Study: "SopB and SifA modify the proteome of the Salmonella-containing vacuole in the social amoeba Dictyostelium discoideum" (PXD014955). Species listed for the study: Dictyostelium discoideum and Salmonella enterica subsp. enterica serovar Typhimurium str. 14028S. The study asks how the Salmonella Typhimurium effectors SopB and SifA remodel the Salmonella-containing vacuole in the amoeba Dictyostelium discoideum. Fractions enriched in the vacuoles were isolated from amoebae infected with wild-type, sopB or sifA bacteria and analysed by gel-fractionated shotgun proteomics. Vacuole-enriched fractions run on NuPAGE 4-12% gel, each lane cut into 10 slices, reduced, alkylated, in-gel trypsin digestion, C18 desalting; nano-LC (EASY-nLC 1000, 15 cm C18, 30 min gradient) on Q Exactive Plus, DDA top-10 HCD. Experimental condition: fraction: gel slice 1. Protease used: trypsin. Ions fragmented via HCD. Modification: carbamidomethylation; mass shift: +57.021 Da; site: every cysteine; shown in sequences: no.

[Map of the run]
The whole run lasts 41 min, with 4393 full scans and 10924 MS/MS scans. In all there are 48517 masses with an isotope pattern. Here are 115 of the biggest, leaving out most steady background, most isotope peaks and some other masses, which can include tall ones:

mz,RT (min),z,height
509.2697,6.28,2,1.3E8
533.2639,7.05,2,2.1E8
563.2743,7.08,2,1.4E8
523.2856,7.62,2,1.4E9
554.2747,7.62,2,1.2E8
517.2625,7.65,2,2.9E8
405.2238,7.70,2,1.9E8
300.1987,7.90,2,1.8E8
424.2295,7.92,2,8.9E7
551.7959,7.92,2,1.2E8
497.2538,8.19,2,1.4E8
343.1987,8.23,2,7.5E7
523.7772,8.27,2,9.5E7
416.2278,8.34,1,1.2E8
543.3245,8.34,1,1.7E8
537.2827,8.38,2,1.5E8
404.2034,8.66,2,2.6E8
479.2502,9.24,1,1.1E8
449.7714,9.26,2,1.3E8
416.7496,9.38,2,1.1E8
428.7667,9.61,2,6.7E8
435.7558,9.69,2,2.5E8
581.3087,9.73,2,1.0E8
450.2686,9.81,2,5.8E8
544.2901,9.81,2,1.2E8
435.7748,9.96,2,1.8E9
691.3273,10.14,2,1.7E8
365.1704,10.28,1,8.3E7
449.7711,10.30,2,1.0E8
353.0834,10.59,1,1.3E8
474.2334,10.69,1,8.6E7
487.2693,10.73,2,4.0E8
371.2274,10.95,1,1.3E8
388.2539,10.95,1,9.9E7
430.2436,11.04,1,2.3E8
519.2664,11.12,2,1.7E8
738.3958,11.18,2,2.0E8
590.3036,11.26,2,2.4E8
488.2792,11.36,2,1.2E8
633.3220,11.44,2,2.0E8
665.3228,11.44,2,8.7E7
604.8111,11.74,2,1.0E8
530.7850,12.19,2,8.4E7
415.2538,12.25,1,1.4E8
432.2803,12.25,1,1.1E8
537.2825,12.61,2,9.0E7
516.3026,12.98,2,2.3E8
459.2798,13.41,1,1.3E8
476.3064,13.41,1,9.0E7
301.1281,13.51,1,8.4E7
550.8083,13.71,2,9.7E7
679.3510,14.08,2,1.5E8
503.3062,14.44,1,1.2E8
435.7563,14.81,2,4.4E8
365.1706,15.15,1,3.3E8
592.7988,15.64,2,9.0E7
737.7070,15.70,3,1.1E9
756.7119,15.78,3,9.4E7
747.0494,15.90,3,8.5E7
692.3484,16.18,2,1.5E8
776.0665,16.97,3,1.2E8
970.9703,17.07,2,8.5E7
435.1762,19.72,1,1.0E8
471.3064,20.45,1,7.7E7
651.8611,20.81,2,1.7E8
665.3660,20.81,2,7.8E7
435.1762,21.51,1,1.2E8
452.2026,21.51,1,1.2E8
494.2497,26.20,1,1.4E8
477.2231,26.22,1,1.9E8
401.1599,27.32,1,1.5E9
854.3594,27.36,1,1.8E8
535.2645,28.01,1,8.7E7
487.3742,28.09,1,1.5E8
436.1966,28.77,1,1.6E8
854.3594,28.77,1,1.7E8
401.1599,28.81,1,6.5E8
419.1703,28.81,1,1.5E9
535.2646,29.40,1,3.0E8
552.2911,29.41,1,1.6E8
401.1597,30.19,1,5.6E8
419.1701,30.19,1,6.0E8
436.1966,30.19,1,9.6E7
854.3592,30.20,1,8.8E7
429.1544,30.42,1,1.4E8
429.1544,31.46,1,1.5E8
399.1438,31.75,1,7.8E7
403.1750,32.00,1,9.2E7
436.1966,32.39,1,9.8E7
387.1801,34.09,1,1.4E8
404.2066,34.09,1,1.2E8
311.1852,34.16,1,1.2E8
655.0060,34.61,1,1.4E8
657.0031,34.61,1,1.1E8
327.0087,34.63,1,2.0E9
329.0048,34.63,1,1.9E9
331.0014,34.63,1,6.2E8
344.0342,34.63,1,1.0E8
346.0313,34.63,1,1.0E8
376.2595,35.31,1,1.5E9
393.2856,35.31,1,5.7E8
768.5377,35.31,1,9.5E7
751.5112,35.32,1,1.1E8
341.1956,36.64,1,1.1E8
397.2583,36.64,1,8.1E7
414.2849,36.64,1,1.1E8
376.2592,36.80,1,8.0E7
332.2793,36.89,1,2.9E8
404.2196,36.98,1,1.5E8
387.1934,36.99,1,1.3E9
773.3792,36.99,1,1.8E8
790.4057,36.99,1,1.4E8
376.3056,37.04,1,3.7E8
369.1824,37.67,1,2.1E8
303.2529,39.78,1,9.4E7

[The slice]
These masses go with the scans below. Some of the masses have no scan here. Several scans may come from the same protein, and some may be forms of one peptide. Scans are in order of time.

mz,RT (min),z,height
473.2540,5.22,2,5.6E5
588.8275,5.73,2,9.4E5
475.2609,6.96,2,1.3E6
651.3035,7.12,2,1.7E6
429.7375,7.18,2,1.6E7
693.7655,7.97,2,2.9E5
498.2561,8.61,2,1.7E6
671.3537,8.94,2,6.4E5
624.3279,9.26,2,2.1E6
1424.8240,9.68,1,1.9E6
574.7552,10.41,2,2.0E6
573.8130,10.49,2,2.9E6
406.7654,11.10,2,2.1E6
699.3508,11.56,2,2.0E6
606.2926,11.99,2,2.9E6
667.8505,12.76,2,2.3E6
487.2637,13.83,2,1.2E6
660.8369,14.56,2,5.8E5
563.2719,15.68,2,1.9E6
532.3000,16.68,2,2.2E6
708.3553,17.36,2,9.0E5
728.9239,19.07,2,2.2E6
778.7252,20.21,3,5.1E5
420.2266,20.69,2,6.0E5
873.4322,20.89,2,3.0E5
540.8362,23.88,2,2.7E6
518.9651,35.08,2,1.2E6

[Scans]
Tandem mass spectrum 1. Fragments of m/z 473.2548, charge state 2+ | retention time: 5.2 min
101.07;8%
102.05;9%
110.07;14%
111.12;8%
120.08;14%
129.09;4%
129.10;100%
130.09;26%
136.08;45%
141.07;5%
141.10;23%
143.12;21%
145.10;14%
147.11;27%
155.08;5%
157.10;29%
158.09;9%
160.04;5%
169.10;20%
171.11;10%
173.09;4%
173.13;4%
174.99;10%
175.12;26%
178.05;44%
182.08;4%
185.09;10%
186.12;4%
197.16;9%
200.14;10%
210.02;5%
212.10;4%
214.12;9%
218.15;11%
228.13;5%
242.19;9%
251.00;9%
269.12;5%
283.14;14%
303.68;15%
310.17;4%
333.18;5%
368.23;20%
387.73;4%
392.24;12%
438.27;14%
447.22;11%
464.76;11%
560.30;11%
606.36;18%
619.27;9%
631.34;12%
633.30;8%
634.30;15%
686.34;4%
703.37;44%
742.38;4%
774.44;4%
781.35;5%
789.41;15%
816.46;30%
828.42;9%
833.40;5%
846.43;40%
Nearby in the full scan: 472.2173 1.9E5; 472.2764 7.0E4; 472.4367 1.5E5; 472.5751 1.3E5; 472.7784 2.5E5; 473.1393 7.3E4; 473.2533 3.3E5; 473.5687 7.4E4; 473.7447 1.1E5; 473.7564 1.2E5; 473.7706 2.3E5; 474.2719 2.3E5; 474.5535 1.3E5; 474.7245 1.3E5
Assignments: a2 at 129.10, y1-NH3 at 130.09, y1 at 147.11, b2 at 157.10, a3 at 186.12, y2-H2O at 200.14, b3 at 214.12, y2 at 218.15, y3 at 333.18, y4 at 447.22, y5 at 560.30, y6 at 631.34, y8 at 789.41, y9-H2O at 828.42, y9 at 846.43
Top candidate: VGGTALNDAK
Probability: 99%

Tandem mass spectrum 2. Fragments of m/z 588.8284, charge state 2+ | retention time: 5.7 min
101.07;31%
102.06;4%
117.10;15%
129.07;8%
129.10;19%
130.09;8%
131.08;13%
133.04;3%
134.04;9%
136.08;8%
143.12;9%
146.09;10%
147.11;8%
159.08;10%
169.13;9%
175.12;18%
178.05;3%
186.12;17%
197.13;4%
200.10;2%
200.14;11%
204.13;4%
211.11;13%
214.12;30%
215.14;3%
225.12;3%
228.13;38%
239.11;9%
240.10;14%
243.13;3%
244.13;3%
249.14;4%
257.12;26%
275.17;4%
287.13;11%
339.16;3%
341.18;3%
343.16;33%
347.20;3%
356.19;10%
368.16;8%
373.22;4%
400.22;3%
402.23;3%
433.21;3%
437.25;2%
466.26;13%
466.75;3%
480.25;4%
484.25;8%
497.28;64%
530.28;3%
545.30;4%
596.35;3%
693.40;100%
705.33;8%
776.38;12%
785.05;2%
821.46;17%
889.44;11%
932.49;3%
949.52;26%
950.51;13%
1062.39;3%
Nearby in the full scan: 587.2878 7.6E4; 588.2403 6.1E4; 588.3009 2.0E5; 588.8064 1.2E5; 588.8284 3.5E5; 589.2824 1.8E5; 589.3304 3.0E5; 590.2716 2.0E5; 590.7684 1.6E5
Assignments: imm. Q at 101.07, internal-PV-CO at 169.13, y1 at 175.12, internal-PV at 197.13, a2 at 200.14, b2-NH3 at 211.11, b2 at 228.13, internal-QQ at 257.12, b3-NH3 at 339.16, y6²⁺ at 347.20, b3 at 356.19, y3 at 400.22, y8-NH3²⁺ at 466.75, y4-NH3 at 480.25, b4 at 484.25, y4 at 497.28, y5 at 596.35, y6 at 693.40, y7 at 821.46, y8-NH3 at 932.49, y8 at 949.52
Top candidate: VQQQPVPPQR
Probability: 99%

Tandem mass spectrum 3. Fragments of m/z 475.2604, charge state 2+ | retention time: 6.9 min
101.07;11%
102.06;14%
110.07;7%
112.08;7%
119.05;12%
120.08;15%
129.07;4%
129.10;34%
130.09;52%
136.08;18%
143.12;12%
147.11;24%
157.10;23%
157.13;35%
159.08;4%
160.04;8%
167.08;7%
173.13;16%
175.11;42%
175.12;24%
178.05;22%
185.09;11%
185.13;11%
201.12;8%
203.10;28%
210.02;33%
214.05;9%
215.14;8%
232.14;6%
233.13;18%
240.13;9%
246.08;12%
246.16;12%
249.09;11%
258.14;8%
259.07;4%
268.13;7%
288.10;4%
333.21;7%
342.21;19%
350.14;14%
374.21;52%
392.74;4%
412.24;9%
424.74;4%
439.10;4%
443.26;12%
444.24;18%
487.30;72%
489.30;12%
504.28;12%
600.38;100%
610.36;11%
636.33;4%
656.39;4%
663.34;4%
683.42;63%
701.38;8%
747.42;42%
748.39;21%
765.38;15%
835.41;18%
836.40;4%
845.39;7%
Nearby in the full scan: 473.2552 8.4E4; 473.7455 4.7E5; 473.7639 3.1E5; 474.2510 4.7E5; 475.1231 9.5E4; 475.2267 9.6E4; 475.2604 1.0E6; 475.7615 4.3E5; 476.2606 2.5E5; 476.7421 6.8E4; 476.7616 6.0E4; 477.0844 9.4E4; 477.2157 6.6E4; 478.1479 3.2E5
Assignments: imm. Q at 101.07, a2 at 175.11, y1 at 175.12, b2-H2O at 185.09, b2 at 203.10, y2 at 246.16, b3 at 350.14, y3 at 374.21, y7-CH4SO²⁺ at 392.74, y7²⁺ at 424.74, precursor-CH4SO²⁺ at 443.26, y4 at 487.30, y5 at 600.38, y6-CH4SO at 683.42, y6 at 747.42
Top candidate: TTM[Oxidation]LIQAR
Probability: 99%

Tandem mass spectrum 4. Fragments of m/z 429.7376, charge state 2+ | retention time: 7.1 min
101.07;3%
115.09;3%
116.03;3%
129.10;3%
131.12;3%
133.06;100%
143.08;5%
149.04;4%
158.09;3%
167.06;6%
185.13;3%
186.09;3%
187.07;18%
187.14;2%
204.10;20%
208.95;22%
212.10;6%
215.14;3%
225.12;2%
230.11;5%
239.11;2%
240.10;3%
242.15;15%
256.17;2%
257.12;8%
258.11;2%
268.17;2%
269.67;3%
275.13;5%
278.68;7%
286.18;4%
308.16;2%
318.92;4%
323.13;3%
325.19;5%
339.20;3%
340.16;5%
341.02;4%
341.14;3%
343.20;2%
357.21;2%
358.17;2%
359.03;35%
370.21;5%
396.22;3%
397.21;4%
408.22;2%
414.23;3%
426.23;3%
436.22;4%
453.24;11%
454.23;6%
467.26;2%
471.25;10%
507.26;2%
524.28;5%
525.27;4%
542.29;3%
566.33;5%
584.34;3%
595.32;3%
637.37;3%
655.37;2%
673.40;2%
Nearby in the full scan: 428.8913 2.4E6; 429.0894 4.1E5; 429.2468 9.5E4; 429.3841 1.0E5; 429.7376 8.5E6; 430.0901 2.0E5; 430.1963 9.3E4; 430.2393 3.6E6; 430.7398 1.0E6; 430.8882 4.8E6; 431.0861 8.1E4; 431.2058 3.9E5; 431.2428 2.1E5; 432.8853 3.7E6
Assignments: no ion series assigned
Top candidate: no confident match

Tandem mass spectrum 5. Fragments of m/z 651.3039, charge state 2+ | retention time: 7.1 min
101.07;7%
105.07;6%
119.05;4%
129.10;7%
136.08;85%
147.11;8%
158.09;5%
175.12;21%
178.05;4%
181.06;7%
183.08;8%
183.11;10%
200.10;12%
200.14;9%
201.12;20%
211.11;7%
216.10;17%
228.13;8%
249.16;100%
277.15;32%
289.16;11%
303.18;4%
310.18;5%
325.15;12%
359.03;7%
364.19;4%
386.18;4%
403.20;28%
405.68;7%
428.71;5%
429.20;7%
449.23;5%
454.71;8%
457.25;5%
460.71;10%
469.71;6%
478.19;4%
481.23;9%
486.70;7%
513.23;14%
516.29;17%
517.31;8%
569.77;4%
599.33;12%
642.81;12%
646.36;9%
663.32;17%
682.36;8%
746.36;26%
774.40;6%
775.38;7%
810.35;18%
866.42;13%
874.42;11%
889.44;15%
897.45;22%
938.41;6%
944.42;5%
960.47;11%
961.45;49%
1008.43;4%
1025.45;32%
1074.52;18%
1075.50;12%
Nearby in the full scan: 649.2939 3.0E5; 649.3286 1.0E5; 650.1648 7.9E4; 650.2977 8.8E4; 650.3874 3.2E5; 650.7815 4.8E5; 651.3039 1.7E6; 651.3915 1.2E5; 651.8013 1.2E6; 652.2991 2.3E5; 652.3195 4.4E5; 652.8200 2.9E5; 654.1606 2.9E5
Assignments: imm. Q at 101.07, imm. Y at 136.08, y1-NH3 at 158.09, y1 at 175.12, internal-LS-H2O at 183.11, internal-IN-CO at 200.14, internal-LS at 201.12, internal-SQ at 216.10, internal-IN at 228.13, a2 at 249.16, b2 at 277.15, y2 at 289.16, b3 at 364.19, y3-NH3 at 386.18, y3 at 403.20, y6²⁺ at 405.68, y7²⁺ at 469.71, y8-CH4SO²⁺ at 481.23, y8²⁺ at 513.23, y4 at 516.29, y9²⁺ at 569.77, y5-CH4SO at 599.33, y5 at 663.32, y6-CH4SO at 746.36, y6 at 810.35, y7-CH4SO at 874.42, y7 at 938.41, y8-CH4SO at 961.45, y8-NH3 at 1008.43, y8 at 1025.45
Top candidate: YLSQM[Oxidation]M[Oxidation]INNR
Probability: 99%

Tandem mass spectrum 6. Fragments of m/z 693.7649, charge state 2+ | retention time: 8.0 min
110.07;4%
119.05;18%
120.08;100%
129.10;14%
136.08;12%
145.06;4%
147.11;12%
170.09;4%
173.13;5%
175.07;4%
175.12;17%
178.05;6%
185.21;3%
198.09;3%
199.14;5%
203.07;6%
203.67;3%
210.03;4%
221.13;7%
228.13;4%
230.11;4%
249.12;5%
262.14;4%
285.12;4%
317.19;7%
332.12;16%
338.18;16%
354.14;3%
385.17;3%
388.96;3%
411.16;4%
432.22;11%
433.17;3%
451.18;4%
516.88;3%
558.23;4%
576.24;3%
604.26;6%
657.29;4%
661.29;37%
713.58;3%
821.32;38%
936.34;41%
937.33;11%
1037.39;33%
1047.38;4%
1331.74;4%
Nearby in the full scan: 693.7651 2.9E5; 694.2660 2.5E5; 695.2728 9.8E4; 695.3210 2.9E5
Assignments: imm. F at 120.08, a2 at 175.07, y1 at 175.12, b2 at 203.07, internal-FT-CO at 221.13, internal-FT at 249.12, y3 at 317.19, b3-H2O at 332.12, y8²⁺ at 411.16, y4 at 432.22, b4-H2O at 433.17, b4 at 451.18, y6 at 604.26, y7 at 661.29, y8 at 821.32, y9 at 936.34, y10 at 1037.39
Top candidate: DSFTDCGGDDAAR
Probability: 99%

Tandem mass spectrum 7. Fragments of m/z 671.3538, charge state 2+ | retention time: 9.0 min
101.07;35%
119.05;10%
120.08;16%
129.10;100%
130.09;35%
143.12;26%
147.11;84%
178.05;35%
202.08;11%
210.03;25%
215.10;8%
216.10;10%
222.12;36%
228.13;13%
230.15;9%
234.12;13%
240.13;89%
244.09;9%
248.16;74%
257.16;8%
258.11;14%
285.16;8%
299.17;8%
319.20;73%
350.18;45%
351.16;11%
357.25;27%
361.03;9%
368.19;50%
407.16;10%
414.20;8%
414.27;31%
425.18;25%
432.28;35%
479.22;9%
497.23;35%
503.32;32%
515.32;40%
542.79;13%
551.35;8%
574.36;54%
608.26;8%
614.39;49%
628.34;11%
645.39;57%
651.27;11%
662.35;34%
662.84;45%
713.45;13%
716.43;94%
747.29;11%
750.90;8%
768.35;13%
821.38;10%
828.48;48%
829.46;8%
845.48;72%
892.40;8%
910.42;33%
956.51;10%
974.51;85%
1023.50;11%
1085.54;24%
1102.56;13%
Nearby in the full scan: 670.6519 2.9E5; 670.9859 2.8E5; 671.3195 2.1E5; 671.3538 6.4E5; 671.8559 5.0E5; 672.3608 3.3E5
Assignments: imm. Q at 101.07, y1-H2O at 129.10, y1-NH3 at 130.09, y1 at 147.11, b2-H2O at 222.12, y2-H2O at 230.15, b2 at 240.13, y2 at 248.16, internal-KQ at 257.16, internal-QE at 258.11, internal-AAAA at 285.16, y3 at 319.20, b3-H2O at 350.18, b3-NH3 at 351.16, b3 at 368.19, y4-H2O at 414.27, y4 at 432.28, b4-H2O at 479.22, b4 at 497.23, y5 at 503.32, y11-H2O²⁺ at 542.79, y6 at 574.36, b5-H2O at 608.26, y7 at 645.39, precursor-H2O²⁺ at 662.35, precursor-NH3²⁺ at 662.84, y8 at 716.43, b7 at 768.35, b8-H2O at 821.38, y9 at 845.48, b9 at 910.42, y10-H2O at 956.51, y10 at 974.51, b10 at 1023.50, y11-NH3 at 1085.54, y11 at 1102.56
Top candidate: [Gln->pyro-Glu]-QKQEEAAAAIATK
Probability: 99%
Likely also present: QGHTPENSDSQDVVTGPIK, charge 3, m/z 670.32; its peaks: y3 at 357.25, y5 at 515.32, y6 at 614.39, y7 at 713.45, y8 at 828.48

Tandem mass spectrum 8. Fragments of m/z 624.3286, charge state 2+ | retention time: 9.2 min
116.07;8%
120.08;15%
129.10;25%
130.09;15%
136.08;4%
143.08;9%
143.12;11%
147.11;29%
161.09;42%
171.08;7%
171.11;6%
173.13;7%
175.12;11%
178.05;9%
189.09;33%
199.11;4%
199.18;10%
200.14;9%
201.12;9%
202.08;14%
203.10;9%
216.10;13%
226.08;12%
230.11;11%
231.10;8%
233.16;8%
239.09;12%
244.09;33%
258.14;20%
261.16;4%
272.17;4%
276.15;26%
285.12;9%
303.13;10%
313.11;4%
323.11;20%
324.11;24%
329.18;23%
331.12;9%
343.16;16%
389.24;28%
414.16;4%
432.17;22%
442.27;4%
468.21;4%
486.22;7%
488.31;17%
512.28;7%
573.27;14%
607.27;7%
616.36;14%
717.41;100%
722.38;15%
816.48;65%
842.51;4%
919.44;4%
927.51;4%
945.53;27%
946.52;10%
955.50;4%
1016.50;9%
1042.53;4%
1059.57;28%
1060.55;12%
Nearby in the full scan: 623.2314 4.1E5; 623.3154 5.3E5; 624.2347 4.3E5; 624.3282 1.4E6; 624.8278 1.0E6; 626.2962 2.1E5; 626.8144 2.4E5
Assignments: y1-H2O at 129.10, y1-NH3 at 130.09, y1 at 147.11, a2 at 161.09, b2-H2O at 171.08, internal-VT-CO at 173.13, b2 at 189.09, internal-VT at 201.12, internal-SN at 202.08, internal-NE-CO at 216.10, internal-NE-H2O at 226.08, internal-TQ at 230.11, internal-NE at 244.09, y2-H2O at 258.14, y2 at 276.15, b3-H2O at 285.12, b3 at 303.13, internal-SNE-H2O at 313.11, internal-VTQ at 329.18, internal-SNE at 331.12, internal-NEV at 343.16, y3 at 389.24, b4-H2O at 414.16, b4 at 432.17, internal-TQVI at 442.27, y4 at 488.31, y5 at 616.36, y6 at 717.41, y7 at 816.48, y8-H2O at 927.51, y8 at 945.53, y9 at 1059.57
Top candidate: TSNEVTQVIEK
Probability: 99%

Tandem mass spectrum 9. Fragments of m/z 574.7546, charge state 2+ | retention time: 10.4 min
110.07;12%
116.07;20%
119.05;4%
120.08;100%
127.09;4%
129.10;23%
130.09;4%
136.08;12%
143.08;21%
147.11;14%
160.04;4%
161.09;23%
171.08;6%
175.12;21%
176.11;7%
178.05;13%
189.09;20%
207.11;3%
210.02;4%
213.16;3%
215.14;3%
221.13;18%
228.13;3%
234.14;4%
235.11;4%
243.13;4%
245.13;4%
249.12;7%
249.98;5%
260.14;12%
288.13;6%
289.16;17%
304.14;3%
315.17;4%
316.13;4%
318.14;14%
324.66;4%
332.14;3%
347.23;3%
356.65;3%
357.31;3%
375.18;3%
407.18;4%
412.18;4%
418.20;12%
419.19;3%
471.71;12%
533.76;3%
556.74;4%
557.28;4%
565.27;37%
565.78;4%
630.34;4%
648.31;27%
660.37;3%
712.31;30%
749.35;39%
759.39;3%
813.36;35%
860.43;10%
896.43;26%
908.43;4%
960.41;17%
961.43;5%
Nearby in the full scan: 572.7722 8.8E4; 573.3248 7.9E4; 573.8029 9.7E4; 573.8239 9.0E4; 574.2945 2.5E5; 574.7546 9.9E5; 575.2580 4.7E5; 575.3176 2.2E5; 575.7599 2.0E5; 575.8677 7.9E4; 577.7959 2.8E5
Assignments: imm. F at 120.08, a2 at 161.09, b2-H2O at 171.08, y1 at 175.12, b2 at 189.09, internal-TF-CO at 221.13, internal-TF at 249.12, y2 at 289.16, b3-H2O at 318.14, y5²⁺ at 356.65, y6-CH4SO²⁺ at 375.18, y6²⁺ at 407.18, y3 at 418.20, b4-H2O at 419.19, y7-H2O²⁺ at 471.71, y4 at 565.27, y5-CH4SO at 648.31, y5 at 712.31, y6-CH4SO at 749.35, y6 at 813.36, y7-CH4SO at 896.43, y7 at 960.41
Top candidate: STFTM[Oxidation]FENR
Probability: 99%

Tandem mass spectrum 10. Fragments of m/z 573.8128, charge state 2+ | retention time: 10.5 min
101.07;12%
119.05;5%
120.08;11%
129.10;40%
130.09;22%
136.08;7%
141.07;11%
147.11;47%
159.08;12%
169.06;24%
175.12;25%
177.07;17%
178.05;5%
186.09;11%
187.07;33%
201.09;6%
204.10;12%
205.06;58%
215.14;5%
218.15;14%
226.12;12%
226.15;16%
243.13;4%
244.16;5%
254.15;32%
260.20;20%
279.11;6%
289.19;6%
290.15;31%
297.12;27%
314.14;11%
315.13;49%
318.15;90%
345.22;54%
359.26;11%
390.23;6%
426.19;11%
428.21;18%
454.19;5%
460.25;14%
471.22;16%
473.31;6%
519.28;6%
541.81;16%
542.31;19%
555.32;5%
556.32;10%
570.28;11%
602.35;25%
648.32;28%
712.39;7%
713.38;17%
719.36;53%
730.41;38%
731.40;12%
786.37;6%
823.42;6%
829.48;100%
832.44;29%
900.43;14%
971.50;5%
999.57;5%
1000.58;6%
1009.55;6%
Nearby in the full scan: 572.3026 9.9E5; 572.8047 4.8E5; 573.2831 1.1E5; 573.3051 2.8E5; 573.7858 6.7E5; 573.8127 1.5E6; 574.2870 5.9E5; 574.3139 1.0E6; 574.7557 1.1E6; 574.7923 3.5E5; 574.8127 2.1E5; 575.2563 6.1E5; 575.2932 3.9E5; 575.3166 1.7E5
Assignments: imm. Q at 101.07, y1-H2O at 129.10, y1-NH3 at 130.09, b2-CH4SO at 141.07, y1 at 147.11, a2 at 177.07, b2 at 205.06, b3-CH4SO at 254.15, y2 at 260.20, a3 at 290.15, b3 at 318.15, y3 at 359.26, internal-VQEN at 471.22, y4 at 473.31, y5 at 602.35, y6-H2O at 712.39, y6-NH3 at 713.38, y6 at 730.41, b8-CH4SO at 823.42, y7 at 829.48, y9 at 999.57, y9 M+1 at 1000.58
Top candidate: M[Oxidation]GIVQENVLK
Probability: 99%

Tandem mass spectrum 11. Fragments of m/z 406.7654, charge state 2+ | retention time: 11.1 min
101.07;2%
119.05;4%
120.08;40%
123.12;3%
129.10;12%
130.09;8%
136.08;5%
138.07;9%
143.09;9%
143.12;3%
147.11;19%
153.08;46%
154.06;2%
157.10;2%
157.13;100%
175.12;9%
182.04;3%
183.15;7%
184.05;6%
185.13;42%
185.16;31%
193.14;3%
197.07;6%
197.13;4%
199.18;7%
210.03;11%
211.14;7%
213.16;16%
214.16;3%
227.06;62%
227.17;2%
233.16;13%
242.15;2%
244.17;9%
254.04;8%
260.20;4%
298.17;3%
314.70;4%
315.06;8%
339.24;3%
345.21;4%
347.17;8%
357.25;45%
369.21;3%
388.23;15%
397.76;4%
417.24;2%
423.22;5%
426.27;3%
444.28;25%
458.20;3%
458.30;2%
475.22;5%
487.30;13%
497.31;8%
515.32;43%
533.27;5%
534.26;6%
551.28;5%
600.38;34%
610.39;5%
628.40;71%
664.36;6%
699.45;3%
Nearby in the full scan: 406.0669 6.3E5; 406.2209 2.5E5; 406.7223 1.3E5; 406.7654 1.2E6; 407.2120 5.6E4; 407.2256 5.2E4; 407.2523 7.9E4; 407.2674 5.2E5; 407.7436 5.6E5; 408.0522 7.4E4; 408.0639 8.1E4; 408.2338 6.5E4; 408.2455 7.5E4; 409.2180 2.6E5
Assignments: y1-H2O at 129.10, y1-NH3 at 130.09, y1 at 147.11, a2 at 157.13, internal-PL-CO at 183.15, b2 at 185.13, internal-LI-CO at 199.18, internal-PL at 211.14, internal-LI at 227.17, y2 at 260.20, internal-SPL at 298.17, y6²⁺ at 314.70, y3-H2O at 339.24, y3 at 357.25, internal-IASP at 369.21, precursor-H2O²⁺ at 397.76, y4-H2O at 426.27, y4 at 444.28, y5-H2O at 497.31, y5 at 515.32, y6-H2O at 610.39, y6 at 628.40
Top candidate: ALIASPLK
Probability: 95%

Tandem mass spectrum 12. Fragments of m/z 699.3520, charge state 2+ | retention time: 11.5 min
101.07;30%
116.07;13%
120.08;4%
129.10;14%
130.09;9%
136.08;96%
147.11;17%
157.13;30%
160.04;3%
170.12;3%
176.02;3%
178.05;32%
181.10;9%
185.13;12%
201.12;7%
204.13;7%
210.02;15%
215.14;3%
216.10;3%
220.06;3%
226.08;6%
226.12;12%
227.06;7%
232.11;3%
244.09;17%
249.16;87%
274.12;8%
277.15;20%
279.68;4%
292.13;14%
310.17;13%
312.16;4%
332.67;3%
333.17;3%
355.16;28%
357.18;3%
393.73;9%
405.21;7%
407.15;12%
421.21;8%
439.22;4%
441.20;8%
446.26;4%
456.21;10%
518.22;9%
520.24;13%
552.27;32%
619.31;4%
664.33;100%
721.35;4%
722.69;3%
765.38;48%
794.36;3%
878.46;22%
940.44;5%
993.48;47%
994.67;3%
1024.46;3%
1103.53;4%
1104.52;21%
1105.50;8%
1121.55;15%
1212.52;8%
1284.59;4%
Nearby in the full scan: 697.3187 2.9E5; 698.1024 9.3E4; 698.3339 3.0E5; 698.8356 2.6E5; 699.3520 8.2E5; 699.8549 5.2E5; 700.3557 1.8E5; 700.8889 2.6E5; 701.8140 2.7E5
Assignments: imm. Q at 101.07, y1-H2O at 129.10, y1-NH3 at 130.09, imm. Y at 136.08, y1 at 147.11, internal-IT at 215.14, internal-QD-CO at 216.10, internal-PQ at 226.12, internal-QD at 244.09, a2 at 249.16, b2 at 277.15, internal-YQ at 292.13, y2 at 310.17, y5²⁺ at 332.67, internal-PQE at 355.16, internal-QDI at 357.18, b3 at 405.21, internal-YQD at 407.15, y3-H2O at 421.21, y3 at 439.22, internal-TPQE at 456.21, internal-PQEY at 518.22, b4 at 520.24, y9-H2O²⁺ at 552.27, y5 at 664.33, y6 at 765.38, y7 at 878.46, y8 at 993.48, y9-H2O at 1103.53, y9-NH3 at 1104.52, y9 at 1121.55, y10 at 1284.59
Top candidate: LYQDITPQEYK
Probability: 99%

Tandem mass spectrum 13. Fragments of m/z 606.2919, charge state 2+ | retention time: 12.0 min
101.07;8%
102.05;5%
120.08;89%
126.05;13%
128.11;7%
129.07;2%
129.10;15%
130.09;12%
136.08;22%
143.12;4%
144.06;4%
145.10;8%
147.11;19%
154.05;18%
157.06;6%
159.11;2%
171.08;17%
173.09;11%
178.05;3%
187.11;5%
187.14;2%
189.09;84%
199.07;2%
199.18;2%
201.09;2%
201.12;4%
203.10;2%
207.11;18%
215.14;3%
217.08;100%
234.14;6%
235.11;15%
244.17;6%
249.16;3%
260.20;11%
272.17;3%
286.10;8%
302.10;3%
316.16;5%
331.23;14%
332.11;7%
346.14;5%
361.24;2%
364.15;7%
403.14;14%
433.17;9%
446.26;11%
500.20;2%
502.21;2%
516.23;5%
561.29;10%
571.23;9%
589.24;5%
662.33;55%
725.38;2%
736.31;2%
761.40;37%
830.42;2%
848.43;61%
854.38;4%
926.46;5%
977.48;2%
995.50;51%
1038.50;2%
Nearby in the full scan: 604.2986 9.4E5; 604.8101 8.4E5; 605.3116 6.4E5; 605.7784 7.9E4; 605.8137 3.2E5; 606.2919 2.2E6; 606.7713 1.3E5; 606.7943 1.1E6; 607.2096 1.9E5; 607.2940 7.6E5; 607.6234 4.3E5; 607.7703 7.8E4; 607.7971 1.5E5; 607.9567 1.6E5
Assignments: imm. E at 102.05, imm. F at 120.08, y1-H2O at 129.10, y1-NH3 at 130.09, y1 at 147.11, internal-SV-CO at 159.11, internal-SV at 187.11, a2 at 189.09, b2-H2O at 199.07, internal-VT at 201.12, internal-FS-CO at 207.11, b2 at 217.08, internal-FS at 235.11, y2 at 260.20, internal-DDA at 302.10, y3 at 331.23, internal-TDD at 332.11, b3-H2O at 346.14, b3 at 364.15, internal-TDDA at 403.14, b4-H2O at 433.17, y4 at 446.26, y6 at 662.33, y7 at 761.40, y8-H2O at 830.42, y8 at 848.43, y9-H2O at 977.48, y9 at 995.50
Top candidate: SEFSVTDDAIK
Probability: 99%

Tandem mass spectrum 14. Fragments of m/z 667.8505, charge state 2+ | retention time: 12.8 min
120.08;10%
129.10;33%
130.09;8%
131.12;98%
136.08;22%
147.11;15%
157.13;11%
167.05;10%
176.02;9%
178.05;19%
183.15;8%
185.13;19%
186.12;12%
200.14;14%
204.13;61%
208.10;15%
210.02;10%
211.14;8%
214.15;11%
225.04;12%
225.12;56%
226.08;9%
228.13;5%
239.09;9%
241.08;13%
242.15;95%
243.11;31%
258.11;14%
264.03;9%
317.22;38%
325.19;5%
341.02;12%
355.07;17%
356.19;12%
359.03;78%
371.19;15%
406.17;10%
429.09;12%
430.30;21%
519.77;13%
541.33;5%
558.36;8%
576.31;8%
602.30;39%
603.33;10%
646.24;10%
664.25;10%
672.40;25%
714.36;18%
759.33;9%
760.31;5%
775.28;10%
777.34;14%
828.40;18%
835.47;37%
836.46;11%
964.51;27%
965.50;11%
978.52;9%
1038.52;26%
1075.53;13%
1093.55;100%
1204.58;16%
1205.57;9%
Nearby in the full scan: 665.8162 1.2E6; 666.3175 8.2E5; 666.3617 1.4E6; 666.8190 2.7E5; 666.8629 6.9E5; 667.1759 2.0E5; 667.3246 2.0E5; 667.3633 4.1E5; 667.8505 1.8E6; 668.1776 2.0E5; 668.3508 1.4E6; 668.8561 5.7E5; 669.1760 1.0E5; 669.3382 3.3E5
Assignments: y1-H2O at 129.10, y1-NH3 at 130.09, imm. Y at 136.08, y1 at 147.11, y2-H2O at 186.12, y2 at 204.13, a2 at 214.15, b2-NH3 at 225.12, b2 at 242.15, internal-NQ at 243.11, internal-QE at 258.11, y3 at 317.22, internal-NQL at 356.19, b3 at 371.19, internal-YNQ at 406.17, y4 at 430.30, y5-NH3 at 541.33, y5 at 558.36, y10-H2O²⁺ at 602.30, y6 at 672.40, b6-H2O at 759.33, b6-NH3 at 760.31, b6 at 777.34, y7 at 835.47, y8 at 964.51, y9-H2O at 1075.53, y9 at 1093.55, y10-NH3 at 1204.58
Top candidate: LQEEYNQLLGK
Probability: 99%

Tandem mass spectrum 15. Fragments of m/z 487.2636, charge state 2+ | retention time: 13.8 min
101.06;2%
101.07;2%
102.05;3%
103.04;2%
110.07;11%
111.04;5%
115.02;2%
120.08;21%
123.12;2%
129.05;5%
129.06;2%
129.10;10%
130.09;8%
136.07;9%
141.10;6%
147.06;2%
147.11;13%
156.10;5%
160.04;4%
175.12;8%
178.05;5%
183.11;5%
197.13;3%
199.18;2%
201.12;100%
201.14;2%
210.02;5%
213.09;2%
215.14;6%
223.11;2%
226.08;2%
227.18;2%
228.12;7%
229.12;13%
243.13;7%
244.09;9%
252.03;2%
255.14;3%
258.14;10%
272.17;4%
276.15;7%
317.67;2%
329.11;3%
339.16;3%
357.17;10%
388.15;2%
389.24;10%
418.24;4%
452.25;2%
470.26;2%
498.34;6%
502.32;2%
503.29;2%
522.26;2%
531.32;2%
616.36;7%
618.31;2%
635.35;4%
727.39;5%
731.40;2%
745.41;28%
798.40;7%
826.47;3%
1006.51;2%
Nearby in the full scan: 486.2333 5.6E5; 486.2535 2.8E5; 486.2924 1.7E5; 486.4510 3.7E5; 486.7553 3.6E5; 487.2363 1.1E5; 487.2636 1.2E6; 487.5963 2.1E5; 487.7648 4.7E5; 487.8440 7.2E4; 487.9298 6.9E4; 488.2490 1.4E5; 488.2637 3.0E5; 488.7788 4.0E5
Assignments: imm. E at 102.05, y1-H2O at 129.10, y1-NH3 at 130.09, y1 at 147.11, internal-IL-CO at 199.18, a2 at 201.12, internal-IE-CO at 215.14, internal-EN-H2O at 226.08, internal-IL at 227.18, b2 at 229.12, internal-IE at 243.13, internal-EN at 244.09, y2-H2O at 258.14, y2 at 276.15, internal-IEN-H2O at 339.16, internal-IEN at 357.17, y3 at 389.24, internal-IENI at 470.26, y4 at 502.32, y5 at 616.36, y6-H2O at 727.39, y6 at 745.41
Top candidate: DIENILEK
Probability: 95%

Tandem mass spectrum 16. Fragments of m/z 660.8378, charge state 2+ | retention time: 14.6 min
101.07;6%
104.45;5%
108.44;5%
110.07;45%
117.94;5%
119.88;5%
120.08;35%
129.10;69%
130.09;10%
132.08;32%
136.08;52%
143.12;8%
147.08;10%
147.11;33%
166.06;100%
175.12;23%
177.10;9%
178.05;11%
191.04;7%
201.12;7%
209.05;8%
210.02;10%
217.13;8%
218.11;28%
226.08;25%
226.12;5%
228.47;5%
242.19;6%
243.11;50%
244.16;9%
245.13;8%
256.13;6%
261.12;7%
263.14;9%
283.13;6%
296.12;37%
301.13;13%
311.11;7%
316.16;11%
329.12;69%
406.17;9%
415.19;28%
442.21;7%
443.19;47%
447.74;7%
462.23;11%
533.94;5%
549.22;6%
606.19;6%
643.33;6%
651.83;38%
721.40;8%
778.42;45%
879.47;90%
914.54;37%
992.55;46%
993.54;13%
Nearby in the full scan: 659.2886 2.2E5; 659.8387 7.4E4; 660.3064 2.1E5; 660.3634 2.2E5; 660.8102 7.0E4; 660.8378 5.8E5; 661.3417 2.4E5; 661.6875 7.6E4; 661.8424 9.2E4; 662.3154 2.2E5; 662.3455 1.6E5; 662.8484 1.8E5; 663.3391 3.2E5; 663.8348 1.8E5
Assignments: imm. Q at 101.07, imm. H at 110.07, imm. F at 120.08, imm. Y at 136.08, b1 at 166.06, y1 at 175.12, internal-VT at 201.12, a2 at 301.13, b2-H2O at 311.11, b2 at 329.12, b3 at 442.21, precursor-H2O²⁺ at 651.83, y6 at 721.40, y7 at 778.42, y8 at 879.47, y9 at 992.55
Top candidate: [Formyl]-HYLTGAFQVTR
Probability: 80%

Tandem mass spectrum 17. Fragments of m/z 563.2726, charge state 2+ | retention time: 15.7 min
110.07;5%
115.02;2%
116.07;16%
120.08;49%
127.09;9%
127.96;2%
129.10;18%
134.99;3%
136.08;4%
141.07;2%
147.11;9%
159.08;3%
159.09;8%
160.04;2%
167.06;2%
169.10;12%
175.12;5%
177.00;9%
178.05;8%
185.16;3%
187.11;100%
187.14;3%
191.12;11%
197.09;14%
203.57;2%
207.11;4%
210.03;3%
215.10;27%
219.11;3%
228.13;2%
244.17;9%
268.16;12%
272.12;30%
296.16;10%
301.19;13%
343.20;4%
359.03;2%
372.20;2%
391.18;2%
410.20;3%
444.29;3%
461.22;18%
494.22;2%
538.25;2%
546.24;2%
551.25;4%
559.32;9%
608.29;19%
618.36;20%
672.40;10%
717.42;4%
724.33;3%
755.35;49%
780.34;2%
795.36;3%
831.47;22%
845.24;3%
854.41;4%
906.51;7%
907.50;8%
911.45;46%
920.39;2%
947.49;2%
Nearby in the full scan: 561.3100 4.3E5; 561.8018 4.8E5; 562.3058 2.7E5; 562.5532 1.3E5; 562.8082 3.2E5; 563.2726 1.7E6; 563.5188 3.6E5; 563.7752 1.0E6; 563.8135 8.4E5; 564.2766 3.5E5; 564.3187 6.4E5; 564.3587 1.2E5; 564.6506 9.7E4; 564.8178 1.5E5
Assignments: imm. F at 120.08, y1-H2O at 129.10, y1 at 147.11, a2 at 187.11, b2-H2O at 197.09, b2 at 215.10, y2 at 244.17, b3 at 272.12, y3 at 301.19, y4 at 461.22, y5 at 608.29, y6 at 755.35, y8 at 911.45
Top candidate: DVGVFFCGPK
Probability: 99%

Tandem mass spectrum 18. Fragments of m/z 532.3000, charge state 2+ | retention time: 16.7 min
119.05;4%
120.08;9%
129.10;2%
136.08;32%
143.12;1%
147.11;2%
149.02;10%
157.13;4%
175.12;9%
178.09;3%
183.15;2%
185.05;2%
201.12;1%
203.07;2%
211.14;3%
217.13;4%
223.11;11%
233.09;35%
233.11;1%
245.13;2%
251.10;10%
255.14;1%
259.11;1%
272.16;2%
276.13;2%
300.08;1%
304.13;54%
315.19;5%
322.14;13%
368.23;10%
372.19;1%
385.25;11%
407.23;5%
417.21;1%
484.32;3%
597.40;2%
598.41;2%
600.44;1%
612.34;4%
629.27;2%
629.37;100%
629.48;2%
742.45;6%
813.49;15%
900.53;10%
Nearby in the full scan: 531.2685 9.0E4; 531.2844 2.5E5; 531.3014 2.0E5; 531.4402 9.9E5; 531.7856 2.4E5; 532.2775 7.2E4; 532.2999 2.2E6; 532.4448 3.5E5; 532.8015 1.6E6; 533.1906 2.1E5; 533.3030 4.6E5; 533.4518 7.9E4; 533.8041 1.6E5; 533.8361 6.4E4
Assignments: imm. F at 120.08, imm. Y at 136.08, y1 at 175.12, internal-LP-CO at 183.15, internal-LP at 211.14, internal-PF-CO at 217.13, a2 at 223.11, b2-H2O at 233.09, internal-PF at 245.13, b2 at 251.10, internal-SAL at 272.16, b3-H2O at 304.13, y5²⁺ at 315.19, b3 at 322.14, y3-NH3 at 368.23, y3 at 385.25, b4-H2O at 417.21, y5-NH3 at 612.34, y5 at 629.37, y6 at 742.45, y7 at 813.49, y8 at 900.53
Top candidate: YSALPFPLR
Probability: 99%

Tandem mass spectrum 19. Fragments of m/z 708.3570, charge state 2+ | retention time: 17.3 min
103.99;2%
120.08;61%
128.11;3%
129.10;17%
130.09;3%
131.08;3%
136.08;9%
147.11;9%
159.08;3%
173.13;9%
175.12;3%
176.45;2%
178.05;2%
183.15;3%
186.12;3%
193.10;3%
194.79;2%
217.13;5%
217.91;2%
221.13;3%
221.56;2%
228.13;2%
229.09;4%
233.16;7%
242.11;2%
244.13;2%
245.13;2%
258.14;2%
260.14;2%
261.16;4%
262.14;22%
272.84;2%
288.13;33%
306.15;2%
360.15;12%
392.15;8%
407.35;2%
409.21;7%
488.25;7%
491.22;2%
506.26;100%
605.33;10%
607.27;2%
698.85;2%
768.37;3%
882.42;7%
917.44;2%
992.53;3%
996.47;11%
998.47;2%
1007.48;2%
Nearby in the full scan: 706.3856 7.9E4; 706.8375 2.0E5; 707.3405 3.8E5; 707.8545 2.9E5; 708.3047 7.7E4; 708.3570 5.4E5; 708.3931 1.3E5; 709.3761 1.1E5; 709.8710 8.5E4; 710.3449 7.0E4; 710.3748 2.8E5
Assignments: imm. F at 120.08, y1-H2O at 129.10, y1-NH3 at 130.09, a2 at 131.08, imm. Y at 136.08, y1 at 147.11, b2 at 159.08, internal-PF-CO at 217.13, internal-LN at 228.13, internal-NN at 229.09, internal-FL-CO at 233.16, y2-H2O at 244.13, internal-PF at 245.13, internal-FL at 261.16, y2 at 262.14, b3-H2O at 288.13, b3 at 306.15, internal-PFD at 360.15, internal-NNY at 392.15, y3 at 409.21, y4-H2O at 488.25, internal-NNYV at 491.22, y4 at 506.26, y5 at 605.33, precursor-H2O²⁺ at 698.85, y7 at 882.42, y8 at 996.47
Top candidate: GTFLNNYVPFDK selected as M+1
Probability: 99%

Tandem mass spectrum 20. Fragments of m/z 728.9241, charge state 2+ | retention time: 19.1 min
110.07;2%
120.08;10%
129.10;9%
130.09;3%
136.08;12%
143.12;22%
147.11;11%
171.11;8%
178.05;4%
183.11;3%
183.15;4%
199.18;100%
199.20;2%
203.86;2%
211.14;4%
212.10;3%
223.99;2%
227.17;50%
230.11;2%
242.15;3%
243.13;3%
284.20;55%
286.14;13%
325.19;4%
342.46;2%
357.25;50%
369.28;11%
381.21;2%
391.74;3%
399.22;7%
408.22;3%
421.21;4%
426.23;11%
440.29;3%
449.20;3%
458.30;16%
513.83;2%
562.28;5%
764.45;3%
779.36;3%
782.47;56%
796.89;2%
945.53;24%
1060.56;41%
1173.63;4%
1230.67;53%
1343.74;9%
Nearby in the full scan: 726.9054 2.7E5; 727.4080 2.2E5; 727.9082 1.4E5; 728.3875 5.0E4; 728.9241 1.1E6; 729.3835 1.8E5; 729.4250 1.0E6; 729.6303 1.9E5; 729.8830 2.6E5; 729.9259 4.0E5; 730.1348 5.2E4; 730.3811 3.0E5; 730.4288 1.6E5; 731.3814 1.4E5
Assignments: y1-H2O at 129.10, y1-NH3 at 130.09, imm. Y at 136.08, internal-LG-CO at 143.12, y1 at 147.11, internal-LG at 171.11, internal-PI-CO at 183.15, a2 at 199.18, internal-PI at 211.14, internal-PN at 212.10, b2 at 227.17, b3 at 284.20, internal-GID at 286.14, internal-PNL at 325.19, y3 at 357.25, y7²⁺ at 391.74, internal-LGID at 399.22, internal-PNLT at 426.23, y4-H2O at 440.29, internal-GIDY at 449.20, y4 at 458.30, y7 at 782.47, y8 at 945.53, y9 at 1060.56, y11 at 1230.67, y12 at 1343.74
Top candidate: ILGIDYPNLTPIK
Probability: 99%

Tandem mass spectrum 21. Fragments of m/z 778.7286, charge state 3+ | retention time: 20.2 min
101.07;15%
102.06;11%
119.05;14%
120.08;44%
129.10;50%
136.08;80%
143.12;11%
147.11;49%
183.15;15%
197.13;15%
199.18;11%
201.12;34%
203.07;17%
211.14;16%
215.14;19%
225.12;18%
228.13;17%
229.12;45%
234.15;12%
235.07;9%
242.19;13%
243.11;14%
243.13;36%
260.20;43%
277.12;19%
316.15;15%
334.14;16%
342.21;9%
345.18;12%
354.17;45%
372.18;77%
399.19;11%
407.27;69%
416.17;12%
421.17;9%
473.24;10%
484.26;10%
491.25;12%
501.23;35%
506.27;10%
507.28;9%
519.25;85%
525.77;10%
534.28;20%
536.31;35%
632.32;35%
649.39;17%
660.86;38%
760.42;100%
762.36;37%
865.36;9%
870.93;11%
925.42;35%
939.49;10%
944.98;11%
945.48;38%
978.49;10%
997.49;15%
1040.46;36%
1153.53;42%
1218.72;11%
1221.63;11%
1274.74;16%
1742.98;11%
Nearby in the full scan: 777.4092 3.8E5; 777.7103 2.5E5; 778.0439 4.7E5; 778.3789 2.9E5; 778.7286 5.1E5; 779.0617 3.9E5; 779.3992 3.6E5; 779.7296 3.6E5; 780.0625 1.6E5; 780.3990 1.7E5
Assignments: imm. Q at 101.07, imm. E at 102.06, y1-H2O at 129.10, imm. Y at 136.08, y1 at 147.11, a2 at 201.12, b2 at 229.12, y2 at 234.15, b3 at 342.21, y3-H2O at 345.18, y7 at 762.36, y8 at 925.42, b8 at 939.49, y9 at 1040.46, y10 at 1153.53
Top candidate: VEIQNQLNQIIDYGNDIESK selected as M+1
Probability: 90%

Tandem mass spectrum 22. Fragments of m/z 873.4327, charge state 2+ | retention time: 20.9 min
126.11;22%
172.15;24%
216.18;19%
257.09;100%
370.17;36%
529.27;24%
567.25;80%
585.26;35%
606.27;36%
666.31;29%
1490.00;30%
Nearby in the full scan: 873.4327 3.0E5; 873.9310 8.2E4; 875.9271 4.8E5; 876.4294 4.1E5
Assignments: b2 at 257.09, b3 at 370.17, b5-H2O at 567.25, b5 at 585.26, y5 at 606.27, b6-H2O at 666.31
Top candidate: [Formyl]-NNLNTVETLLSENEK
Probability: 40%

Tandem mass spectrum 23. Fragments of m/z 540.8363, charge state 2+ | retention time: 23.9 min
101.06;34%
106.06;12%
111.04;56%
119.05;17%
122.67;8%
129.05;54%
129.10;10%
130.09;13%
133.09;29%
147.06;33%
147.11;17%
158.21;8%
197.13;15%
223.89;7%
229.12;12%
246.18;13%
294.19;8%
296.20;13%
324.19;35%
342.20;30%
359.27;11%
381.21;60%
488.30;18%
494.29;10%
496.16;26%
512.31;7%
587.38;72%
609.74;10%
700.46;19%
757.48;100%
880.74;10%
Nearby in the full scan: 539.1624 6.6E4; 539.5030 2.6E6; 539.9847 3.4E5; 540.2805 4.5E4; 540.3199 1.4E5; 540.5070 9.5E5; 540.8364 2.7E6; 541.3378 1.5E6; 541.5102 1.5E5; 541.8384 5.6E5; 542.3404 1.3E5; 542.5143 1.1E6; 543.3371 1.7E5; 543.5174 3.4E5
Assignments: y1-H2O at 129.10, y1-NH3 at 130.09, y1 at 147.11, a2 at 197.13, internal-VE at 229.12, y2 at 246.18, y5²⁺ at 294.19, a3 at 296.20, b3 at 324.19, internal-LVE at 342.20, y3 at 359.27, b4 at 381.21, y4 at 488.30, b5 at 494.29, y5 at 587.38, y6 at 700.46, y7 at 757.48
Top candidate: [Gln->pyro-Glu]-QLVGLVELVK
Probability: 99%

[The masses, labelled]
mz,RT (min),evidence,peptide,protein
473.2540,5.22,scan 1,VGGTALNDAK,J domain-containing protein (Q54M91)
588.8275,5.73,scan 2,VQQQPVPPQR,J domain-containing protein (Q54M91)
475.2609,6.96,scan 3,TTM[Oxidation]LIQAR,noxA
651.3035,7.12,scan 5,YLSQM[Oxidation]M[Oxidation]INNR,DDB_G0274487
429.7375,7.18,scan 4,no label,-
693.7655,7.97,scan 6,DSFTDCGGDDAAR,clua
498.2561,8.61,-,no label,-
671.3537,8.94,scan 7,[Gln->pyro-Glu]-QKQEEAAAAIATK,J domain-containing protein (Q54M91)
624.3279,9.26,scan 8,TSNEVTQVIEK,prlA
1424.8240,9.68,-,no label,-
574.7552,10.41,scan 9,STFTM[Oxidation]FENR,DDB_G0274487
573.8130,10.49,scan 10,M[Oxidation]GIVQENVLK,noxA
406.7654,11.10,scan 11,ALIASPLK,prlA
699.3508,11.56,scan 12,LYQDITPQEYK,noxA
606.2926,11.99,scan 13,SEFSVTDDAIK,prlA
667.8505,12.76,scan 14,LQEEYNQLLGK,DDB_G0287543
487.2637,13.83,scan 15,DIENILEK,J domain-containing protein (Q54M91)
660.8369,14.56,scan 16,[Formyl]-HYLTGAFQVTR (uncertain),"J domain-containing protein (Q54M91), if the peptide is right"
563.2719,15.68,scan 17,DVGVFFCGPK,noxA
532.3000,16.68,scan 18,YSALPFPLR,prlA
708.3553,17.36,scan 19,GTFLNNYVPFDK selected as M+1,noxA
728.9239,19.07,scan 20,ILGIDYPNLTPIK,noxA
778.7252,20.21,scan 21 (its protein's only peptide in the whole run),VEIQNQLNQIIDYGNDIESK selected as M+1,Transmembrane protein (Q54XY5) (rests on one peptide)
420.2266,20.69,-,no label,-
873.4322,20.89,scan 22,[Formyl]-NNLNTVETLLSENEK (only a guess),"DDB_G0287543, if the peptide is right"
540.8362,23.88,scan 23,[Gln->pyro-Glu]-QLVGLVELVK,J domain-containing protein (Q54M91)
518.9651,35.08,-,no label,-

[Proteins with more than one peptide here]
- Scans 1, 2, 7, 15 and 23: 5 peptides of J domain-containing protein (DDB_G0286131, Q54M91). These scans cover residues 354-363, 418-427, 430-437, 476-488 and 699-708 of its 814 residues. Scan 16 may belong here too.
- Scans 3, 10, 12, 17, 19 and 20: 6 peptides of Superoxide-generating NADPH oxidase heavy chain subunit A (noxA, Q9XYS3). These scans cover residues 85-96, 125-135, 137-149, 239-246, 320-329 and 480-489 of its 517 residues.
- Scans 5 and 9: 2 peptides of CTL-like protein DDB_G0274487 (DDB_G0274487, Q869R1). These scans cover residues 394-403 and 449-457 of its 555 residues.
- Scans 8, 11, 13 and 18: 4 peptides of Proliferation-associated protein A (prlA, Q1ZXG4). These scans cover residues 168-178, 277-285 and 348-366 of its 385 residues.